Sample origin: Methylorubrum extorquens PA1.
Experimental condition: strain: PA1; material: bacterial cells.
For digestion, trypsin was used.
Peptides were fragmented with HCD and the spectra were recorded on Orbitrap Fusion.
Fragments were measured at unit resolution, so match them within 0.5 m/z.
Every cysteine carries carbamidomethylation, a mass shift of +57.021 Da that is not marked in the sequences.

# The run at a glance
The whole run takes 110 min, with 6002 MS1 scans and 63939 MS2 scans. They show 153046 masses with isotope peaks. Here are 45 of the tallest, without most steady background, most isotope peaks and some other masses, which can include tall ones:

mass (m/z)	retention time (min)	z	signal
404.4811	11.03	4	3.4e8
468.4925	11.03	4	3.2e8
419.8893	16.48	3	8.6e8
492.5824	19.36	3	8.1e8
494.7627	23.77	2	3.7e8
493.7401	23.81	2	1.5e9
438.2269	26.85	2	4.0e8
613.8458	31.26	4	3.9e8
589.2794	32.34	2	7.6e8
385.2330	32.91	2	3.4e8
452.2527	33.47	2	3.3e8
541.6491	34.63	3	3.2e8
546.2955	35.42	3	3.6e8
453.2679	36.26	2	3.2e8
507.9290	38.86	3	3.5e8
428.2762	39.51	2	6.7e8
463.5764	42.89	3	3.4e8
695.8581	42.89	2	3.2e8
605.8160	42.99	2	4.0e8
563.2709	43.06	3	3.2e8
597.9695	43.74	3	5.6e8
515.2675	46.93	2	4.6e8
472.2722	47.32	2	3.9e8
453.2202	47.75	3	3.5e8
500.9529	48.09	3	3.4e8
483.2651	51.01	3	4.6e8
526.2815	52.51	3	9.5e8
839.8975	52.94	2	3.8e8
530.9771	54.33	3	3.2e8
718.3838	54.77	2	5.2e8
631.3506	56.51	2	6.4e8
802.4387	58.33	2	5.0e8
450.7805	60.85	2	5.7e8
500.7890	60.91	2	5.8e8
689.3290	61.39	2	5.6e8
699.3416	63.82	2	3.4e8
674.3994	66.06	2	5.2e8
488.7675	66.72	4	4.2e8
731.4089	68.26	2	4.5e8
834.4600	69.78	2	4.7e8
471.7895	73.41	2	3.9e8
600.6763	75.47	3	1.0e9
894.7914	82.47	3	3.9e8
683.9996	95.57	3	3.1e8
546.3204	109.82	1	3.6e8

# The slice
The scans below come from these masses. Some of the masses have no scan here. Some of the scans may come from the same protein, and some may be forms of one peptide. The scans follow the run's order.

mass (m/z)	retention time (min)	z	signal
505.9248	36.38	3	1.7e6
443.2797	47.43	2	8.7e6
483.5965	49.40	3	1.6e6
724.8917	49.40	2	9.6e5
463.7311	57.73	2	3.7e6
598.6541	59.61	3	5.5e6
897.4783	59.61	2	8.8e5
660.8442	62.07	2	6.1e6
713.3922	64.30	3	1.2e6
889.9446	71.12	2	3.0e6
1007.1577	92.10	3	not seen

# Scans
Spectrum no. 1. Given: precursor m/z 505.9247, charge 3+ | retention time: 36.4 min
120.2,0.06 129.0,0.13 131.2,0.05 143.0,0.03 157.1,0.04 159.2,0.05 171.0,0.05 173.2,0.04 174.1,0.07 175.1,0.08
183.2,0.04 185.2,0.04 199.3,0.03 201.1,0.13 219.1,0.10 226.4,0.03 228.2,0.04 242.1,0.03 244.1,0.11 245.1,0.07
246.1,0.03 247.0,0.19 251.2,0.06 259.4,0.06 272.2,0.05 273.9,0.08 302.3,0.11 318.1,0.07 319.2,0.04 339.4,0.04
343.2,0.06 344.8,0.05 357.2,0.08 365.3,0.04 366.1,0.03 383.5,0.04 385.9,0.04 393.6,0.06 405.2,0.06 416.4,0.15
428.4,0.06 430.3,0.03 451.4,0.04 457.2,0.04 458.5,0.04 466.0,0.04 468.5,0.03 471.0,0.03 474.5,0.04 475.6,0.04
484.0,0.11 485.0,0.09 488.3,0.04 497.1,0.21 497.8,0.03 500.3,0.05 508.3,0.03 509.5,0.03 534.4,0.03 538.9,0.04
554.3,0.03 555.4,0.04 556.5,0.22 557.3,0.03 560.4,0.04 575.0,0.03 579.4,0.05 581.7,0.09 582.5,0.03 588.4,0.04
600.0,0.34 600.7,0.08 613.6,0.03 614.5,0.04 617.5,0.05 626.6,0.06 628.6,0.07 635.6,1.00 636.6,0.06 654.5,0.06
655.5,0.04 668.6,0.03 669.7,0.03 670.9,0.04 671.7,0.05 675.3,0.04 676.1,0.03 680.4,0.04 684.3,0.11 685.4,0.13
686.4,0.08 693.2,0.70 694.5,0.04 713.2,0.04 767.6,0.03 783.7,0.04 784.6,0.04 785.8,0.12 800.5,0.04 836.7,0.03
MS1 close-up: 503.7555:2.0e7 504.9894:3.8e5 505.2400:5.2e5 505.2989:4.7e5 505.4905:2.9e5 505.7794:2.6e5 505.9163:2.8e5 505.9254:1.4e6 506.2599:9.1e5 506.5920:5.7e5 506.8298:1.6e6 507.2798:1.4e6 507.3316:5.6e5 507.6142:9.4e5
Peptide call: MDASTPLATAERPR (prob. 0.99)
Fragment assignments:
* 175.1 = y1
* 219.1 = a2
* 247.0 = b2
* 272.2 = y2
* 302.3 = b6++
* 318.1 = b3
* 405.2 = b4
* 556.5 = y10++
* 600.0 = y11++
* 635.6 = y12++
* 693.2 = y13++
* 800.5 = y7

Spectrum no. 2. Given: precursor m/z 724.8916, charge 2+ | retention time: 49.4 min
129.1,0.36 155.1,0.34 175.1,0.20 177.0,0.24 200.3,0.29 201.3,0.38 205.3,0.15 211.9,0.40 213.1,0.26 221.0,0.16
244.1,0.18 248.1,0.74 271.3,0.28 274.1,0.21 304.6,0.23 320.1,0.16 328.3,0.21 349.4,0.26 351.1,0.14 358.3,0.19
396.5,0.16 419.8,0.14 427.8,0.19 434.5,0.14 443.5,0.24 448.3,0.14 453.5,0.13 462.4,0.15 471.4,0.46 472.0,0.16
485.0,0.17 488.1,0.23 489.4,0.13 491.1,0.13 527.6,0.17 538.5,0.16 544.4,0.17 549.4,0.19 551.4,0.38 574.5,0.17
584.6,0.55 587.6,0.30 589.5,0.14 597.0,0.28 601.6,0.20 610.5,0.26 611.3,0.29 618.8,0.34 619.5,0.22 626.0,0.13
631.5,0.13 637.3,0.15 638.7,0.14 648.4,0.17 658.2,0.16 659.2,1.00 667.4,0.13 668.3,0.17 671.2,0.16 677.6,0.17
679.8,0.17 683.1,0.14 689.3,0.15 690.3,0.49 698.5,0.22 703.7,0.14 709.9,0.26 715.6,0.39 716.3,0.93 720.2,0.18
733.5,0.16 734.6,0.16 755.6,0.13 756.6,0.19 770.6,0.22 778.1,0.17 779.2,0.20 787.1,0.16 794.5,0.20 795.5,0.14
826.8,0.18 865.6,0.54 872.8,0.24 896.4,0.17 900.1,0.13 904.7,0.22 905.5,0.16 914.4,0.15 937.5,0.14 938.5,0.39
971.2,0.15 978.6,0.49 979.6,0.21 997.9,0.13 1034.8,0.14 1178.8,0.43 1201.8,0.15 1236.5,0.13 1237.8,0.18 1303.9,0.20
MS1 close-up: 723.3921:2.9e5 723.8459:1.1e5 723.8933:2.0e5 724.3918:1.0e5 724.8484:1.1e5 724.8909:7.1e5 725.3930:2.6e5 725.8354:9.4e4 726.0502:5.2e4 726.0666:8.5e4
Peptide call: KAASLLADKVGFDN (prob. 0.99)
Fragment assignments:
* 200.3 = b2
* 248.1 = y2
* 271.3 = b3
* 358.3 = b4
* 453.5 = b5-H2O
* 471.4 = b5
* 551.4 = y5
* 584.6 = b6
* 659.2 = b13++
* 716.3 = precursor-H2O++
* 770.6 = b8
* 794.5 = y7
* 865.6 = y8
* 978.6 = y9
* 979.6 = y9 isotope
* 997.9 = b10
* 1178.8 = y11
* 1201.8 = b12

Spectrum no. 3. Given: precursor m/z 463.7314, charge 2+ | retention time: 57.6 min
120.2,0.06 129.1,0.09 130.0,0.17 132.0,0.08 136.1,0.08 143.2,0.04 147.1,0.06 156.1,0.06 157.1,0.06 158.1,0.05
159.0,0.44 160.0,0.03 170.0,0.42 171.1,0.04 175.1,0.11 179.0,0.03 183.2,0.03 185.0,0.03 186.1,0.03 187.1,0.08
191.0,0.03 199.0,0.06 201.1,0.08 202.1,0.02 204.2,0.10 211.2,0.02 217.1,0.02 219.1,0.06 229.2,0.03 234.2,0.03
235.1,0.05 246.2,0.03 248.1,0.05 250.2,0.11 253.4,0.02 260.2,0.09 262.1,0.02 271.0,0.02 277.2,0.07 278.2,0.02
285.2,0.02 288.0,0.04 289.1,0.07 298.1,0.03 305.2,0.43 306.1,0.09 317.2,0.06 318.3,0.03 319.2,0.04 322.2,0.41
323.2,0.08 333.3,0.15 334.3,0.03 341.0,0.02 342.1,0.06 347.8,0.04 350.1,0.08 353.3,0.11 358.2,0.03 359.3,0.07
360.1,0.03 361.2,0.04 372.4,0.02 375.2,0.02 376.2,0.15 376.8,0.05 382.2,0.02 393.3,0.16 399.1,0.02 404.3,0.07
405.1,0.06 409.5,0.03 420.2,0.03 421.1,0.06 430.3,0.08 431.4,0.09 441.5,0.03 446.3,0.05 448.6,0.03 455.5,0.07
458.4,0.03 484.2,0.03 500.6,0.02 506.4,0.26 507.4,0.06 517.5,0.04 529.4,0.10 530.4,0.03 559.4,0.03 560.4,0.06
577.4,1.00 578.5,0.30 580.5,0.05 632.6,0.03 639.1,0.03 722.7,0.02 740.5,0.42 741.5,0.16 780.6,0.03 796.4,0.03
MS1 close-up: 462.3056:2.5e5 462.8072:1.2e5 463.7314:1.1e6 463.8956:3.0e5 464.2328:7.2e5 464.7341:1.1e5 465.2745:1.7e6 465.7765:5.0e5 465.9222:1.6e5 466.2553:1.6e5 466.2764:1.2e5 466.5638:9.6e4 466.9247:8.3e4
Peptide call: WYALSMR (prob. 0.99)
Fragment assignments:
* 136.1 = imm Y
* 175.1 = y1
* 322.2 = a2
* 376.2 = y3-NH3
* 393.3 = y3 or a3
* 506.4 = y4
* 507.4 = y4 isotope
* 559.4 = y5-H2O
* 577.4 = y5
* 578.5 = y5 isotope
* 740.5 = y6
* 741.5 = y6 isotope

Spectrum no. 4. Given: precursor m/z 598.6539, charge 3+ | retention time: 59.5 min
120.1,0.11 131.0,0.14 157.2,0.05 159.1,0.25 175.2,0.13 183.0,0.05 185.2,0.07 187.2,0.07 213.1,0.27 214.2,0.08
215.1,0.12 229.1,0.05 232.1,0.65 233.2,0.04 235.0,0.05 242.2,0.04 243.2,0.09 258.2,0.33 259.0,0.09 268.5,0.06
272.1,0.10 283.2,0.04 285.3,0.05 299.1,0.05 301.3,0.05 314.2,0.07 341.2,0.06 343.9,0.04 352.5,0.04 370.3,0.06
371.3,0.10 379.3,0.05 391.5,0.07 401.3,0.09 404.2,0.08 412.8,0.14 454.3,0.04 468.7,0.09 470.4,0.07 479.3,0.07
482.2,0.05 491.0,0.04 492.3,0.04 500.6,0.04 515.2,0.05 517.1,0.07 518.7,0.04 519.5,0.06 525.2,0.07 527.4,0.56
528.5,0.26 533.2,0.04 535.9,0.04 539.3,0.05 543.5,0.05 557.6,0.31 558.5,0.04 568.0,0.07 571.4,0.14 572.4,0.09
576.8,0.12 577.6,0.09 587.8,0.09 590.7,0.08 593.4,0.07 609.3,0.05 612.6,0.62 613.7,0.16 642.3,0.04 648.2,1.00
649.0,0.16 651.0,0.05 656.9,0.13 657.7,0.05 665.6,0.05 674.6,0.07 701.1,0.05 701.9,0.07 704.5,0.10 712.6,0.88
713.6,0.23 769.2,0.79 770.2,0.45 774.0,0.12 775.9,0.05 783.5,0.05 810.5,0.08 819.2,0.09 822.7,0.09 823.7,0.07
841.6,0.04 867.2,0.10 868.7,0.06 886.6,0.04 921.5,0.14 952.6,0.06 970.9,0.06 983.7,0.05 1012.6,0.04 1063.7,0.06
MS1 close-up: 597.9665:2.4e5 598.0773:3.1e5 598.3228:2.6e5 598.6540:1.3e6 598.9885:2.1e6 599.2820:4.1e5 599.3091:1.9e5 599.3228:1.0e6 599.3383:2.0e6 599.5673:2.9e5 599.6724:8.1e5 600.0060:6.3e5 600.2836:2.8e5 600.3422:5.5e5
Peptide call: SAVLEAAVPAPLRDGDGR (prob. 0.99)
Fragment assignments:
* 131.0 = a2
* 157.2 = y1-H2O
* 159.1 = b2
* 175.2 = y1
* 215.1 = y2-NH3
* 232.1 = y2
* 258.2 = b3
* 371.3 = b4
* 404.2 = y4
* 527.4 = y10++
* 571.4 = b6
* 576.8 = y11++
* 612.6 = y12++
* 648.2 = y13++
* 712.6 = y14++
* 769.2 = y15++
* 810.5 = b17++

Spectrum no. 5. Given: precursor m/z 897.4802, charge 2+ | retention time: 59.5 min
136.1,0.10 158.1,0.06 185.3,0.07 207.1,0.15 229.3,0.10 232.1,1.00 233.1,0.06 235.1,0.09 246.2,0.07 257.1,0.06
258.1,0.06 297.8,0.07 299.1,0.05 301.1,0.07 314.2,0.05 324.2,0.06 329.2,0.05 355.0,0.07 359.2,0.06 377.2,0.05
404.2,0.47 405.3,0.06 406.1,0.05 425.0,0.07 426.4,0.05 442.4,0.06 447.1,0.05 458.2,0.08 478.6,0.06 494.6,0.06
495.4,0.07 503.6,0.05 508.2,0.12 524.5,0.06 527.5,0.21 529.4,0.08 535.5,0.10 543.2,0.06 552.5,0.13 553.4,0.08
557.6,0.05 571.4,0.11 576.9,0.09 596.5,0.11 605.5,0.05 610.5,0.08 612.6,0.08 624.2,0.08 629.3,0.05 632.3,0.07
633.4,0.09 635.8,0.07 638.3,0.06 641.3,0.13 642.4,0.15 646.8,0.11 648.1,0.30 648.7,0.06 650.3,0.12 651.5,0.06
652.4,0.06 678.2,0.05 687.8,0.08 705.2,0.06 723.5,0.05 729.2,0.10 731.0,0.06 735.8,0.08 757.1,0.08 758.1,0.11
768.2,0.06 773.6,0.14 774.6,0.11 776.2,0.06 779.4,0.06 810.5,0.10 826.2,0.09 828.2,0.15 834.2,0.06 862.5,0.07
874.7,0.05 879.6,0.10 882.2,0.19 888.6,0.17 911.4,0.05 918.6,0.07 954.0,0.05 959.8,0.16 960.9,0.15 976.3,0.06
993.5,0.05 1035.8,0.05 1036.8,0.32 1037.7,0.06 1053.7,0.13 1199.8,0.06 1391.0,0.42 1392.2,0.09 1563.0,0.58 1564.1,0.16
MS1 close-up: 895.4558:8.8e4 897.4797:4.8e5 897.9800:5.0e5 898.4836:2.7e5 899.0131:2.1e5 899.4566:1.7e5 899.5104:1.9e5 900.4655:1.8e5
The same neutral mass as scan 4, at another charge and at about the same time. The peaks in common include that scan's b3, b6, y2, y4, y10++, y11++, y12++ and y13++.
Peptide call: SAVLEAAVPAPLRDGDGR (prob. 0.98)
Fragment assignments:
* 232.1 = y2
* 258.1 = b3
* 329.2 = y3-H2O
* 404.2 = y4
* 405.3 = y4 isotope
* 527.5 = y10++
* 571.4 = b6
* 576.9 = y11++
* 612.6 = y12++
* 642.4 = b7
* 648.1 = y13++
* 723.5 = b8-H2O
* 810.5 = a9 or b17++
* 888.6 = precursor-H2O++
* 1053.7 = y10
* 1391.0 = b14
* 1563.0 = b16
* 1564.1 = b16 isotope

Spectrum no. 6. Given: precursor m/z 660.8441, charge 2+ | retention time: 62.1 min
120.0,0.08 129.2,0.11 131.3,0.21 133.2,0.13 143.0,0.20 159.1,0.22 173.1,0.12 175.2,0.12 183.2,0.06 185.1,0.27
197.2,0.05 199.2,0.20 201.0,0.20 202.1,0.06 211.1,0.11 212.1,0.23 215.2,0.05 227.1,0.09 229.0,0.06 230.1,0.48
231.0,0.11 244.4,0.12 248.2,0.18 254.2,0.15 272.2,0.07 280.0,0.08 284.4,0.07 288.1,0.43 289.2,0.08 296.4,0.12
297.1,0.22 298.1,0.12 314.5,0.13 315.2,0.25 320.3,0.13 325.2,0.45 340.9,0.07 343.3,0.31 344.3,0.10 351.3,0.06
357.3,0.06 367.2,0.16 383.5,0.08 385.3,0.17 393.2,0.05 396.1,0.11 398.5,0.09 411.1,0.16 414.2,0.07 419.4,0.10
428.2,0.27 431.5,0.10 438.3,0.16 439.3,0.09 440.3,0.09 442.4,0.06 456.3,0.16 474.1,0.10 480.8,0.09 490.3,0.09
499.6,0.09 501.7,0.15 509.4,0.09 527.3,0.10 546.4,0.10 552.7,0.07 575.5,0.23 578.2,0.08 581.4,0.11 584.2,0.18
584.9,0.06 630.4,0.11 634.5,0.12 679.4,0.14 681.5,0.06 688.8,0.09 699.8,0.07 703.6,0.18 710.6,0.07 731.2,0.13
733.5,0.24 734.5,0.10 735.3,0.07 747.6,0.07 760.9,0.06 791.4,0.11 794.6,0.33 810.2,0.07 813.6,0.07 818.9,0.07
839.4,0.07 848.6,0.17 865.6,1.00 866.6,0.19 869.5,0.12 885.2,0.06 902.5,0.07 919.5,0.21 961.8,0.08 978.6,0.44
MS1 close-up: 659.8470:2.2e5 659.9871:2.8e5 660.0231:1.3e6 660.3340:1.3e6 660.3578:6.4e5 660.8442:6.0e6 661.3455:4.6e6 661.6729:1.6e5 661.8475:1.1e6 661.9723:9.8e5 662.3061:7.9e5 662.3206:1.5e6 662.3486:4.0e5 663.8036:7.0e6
Against scan 2, the neutral mass is about 128.10 Da lighter. Recurring here: scan 2's y2, y7, y8 and y9. Moved by the same mass: scan 2's b3 to 143.0 (b2 here), b4 to 230.1 (b3 here), b5 to 343.3 (b4 here), b6 to 456.3 (b5 here), b10 to 869.5 (b9 here).
Peptide call: AASLLADKVGFDN (prob. 0.99)
Fragment assignments:
* 120.0 = imm F
* 133.2 = y1
* 143.0 = b2
* 212.1 = b3-H2O
* 230.1 = b3
* 248.2 = y2
* 315.2 = a4
* 325.2 = b4-H2O
* 343.3 = b4
* 438.3 = b5-H2O
* 456.3 = b5
* 509.4 = b6-H2O
* 527.3 = b6
* 546.4 = y10++
* 679.4 = y6
* 794.6 = y7
* 865.6 = y8
* 866.6 = y8 isotope
* 869.5 = b9
* 978.6 = y9

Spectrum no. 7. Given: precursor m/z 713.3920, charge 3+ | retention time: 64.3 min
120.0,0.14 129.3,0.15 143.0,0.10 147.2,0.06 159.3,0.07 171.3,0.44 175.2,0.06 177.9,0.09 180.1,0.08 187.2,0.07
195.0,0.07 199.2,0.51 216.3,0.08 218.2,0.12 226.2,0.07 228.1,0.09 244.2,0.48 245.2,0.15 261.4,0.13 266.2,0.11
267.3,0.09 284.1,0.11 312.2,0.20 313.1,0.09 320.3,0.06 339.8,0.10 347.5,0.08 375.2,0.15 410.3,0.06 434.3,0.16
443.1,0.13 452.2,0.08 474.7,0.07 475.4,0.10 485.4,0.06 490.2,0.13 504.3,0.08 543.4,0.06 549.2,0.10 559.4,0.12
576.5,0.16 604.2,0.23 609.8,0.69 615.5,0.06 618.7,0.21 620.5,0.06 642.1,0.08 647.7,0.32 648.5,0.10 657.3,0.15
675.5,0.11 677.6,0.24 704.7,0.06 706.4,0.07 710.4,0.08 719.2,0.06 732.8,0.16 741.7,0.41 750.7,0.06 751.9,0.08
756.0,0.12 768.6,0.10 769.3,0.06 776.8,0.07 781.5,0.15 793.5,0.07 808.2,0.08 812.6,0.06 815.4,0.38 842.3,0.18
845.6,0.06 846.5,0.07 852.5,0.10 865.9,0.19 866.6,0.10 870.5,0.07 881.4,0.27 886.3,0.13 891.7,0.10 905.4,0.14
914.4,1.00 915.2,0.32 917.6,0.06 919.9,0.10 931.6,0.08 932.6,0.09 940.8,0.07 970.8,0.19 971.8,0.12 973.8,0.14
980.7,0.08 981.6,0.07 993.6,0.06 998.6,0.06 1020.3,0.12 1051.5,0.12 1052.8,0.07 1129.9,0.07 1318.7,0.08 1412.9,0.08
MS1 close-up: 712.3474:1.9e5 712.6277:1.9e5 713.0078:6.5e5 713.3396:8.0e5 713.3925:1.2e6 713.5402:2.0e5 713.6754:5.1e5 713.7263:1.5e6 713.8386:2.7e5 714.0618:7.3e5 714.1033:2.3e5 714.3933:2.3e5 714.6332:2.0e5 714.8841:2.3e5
Peptide call: VVLPTFEGGGTHVNVSGAVVAK (prob. 0.99)
Fragment assignments:
* 120.0 = imm F
* 147.2 = y1
* 159.3 = y3++
* 171.3 = a2
* 199.2 = b2
* 218.2 = y2
* 244.2 = y5++
* 284.1 = a3
* 312.2 = b3
* 609.8 = y19+++
* 647.7 = b13++ or y20+++
* 657.3 = b6
* 741.7 = y16++
* 815.4 = y17++
* 865.9 = y18++
* 914.4 = y19++
* 970.8 = y20++
* 1020.3 = y21++

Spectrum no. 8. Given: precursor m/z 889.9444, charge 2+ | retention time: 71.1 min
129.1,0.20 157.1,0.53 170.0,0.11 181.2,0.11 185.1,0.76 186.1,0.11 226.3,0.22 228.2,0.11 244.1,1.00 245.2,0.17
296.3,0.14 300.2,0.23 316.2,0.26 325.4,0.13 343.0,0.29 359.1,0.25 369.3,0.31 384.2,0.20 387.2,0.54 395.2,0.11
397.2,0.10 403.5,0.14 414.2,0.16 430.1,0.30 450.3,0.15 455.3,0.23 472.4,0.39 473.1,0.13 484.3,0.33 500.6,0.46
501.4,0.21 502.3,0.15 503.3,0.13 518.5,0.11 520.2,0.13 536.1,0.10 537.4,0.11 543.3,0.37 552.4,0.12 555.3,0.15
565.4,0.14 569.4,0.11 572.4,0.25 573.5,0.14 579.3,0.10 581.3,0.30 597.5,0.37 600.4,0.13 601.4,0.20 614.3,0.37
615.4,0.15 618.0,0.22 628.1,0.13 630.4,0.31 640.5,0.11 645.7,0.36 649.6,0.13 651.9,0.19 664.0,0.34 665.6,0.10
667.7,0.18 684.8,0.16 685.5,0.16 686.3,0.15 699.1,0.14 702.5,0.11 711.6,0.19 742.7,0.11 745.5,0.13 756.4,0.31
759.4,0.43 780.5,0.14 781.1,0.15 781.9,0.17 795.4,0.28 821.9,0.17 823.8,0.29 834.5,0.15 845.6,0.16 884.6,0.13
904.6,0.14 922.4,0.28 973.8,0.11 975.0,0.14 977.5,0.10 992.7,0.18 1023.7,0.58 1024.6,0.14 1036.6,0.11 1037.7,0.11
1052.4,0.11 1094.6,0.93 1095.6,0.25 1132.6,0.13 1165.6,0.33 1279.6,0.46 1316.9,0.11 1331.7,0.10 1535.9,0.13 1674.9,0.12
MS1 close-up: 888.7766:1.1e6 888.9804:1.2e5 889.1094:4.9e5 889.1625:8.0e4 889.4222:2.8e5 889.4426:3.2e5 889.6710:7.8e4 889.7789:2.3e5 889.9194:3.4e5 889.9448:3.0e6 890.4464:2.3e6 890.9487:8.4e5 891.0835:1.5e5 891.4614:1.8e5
Peptide call: ALSDLNAATYESLADPK (prob. 0.99)
Fragment assignments:
* 129.1 = y1-H2O
* 157.1 = a2
* 185.1 = b2
* 226.3 = y2-H2O
* 244.1 = y2 or a3
* 359.1 = y3
* 369.3 = b4-H2O
* 387.2 = b4
* 430.1 = y4
* 543.3 = y5
* 614.3 = b6
* 615.4 = b6 isotope
* 630.4 = y6
* 640.5 = y12++
* 685.5 = b7
* 756.4 = b8
* 759.4 = y7
* 922.4 = y8
* 1094.6 = y10
* 1095.6 = y10 isotope
* 1132.6 = b11-NH3
* 1165.6 = y11
* 1279.6 = y12
* 1331.7 = b13-H2O
* 1535.9 = b15

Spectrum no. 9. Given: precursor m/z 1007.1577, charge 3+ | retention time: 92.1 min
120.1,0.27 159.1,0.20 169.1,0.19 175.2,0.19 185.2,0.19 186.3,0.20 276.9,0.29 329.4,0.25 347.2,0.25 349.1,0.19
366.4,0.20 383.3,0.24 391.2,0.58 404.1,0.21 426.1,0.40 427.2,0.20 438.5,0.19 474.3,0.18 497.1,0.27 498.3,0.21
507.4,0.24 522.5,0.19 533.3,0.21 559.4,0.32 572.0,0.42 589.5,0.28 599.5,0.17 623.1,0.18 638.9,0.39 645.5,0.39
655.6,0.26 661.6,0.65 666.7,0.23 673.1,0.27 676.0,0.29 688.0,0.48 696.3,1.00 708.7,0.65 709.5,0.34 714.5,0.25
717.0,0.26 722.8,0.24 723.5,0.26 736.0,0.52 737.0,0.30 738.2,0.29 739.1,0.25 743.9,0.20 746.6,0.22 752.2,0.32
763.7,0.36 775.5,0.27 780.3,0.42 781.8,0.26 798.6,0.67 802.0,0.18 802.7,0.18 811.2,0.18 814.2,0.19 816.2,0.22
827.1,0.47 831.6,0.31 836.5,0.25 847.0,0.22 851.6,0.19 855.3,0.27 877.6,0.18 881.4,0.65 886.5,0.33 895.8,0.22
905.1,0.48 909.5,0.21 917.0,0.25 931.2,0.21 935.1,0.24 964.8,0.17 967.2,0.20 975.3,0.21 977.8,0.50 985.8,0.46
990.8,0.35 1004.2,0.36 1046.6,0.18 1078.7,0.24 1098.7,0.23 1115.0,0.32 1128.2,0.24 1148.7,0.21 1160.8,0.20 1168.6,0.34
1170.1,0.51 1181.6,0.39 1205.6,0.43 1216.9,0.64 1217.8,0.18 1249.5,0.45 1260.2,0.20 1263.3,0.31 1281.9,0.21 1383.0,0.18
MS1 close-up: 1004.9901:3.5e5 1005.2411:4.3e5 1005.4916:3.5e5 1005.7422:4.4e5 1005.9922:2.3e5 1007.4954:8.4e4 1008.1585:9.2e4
Peptide call: unknown

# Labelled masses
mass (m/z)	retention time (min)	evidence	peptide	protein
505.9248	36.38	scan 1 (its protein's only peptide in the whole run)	MDASTPLATAERPR	pstA (rests on one peptide)
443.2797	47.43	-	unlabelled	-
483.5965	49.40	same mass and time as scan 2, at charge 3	KAASLLADKVGFDN	Iron ABC transporter substrate-binding protein (A0A1S1PBS0)
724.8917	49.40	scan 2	KAASLLADKVGFDN	Iron ABC transporter substrate-binding protein (A0A1S1PBS0)
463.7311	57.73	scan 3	WYALSMR	Iron ABC transporter substrate-binding protein (A0A1S1PBS0)
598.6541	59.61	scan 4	SAVLEAAVPAPLRDGDGR	Iron ABC transporter substrate-binding protein (A0A1S1PBS0)
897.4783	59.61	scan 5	SAVLEAAVPAPLRDGDGR	Iron ABC transporter substrate-binding protein (A0A1S1PBS0)
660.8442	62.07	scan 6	AASLLADKVGFDN	Iron ABC transporter substrate-binding protein (A0A1S1PBS0)
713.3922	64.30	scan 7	VVLPTFEGGGTHVNVSGAVVAK	Iron ABC transporter substrate-binding protein (A0A1S1PBS0)
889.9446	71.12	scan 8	ALSDLNAATYESLADPK	Iron ABC transporter substrate-binding protein (A0A1S1PBS0)
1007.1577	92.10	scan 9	unlabelled	-

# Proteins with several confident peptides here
- Scans 2, 3, 4, 5, 6, 7 and 8: 6 peptides of Iron ABC transporter substrate-binding protein (BK022_05470, A0A1S1PBS0, Methylorubrum extorquens). These scans cover residues 101-125, 134-150, 243-264 and 328-341 of its 341 residues.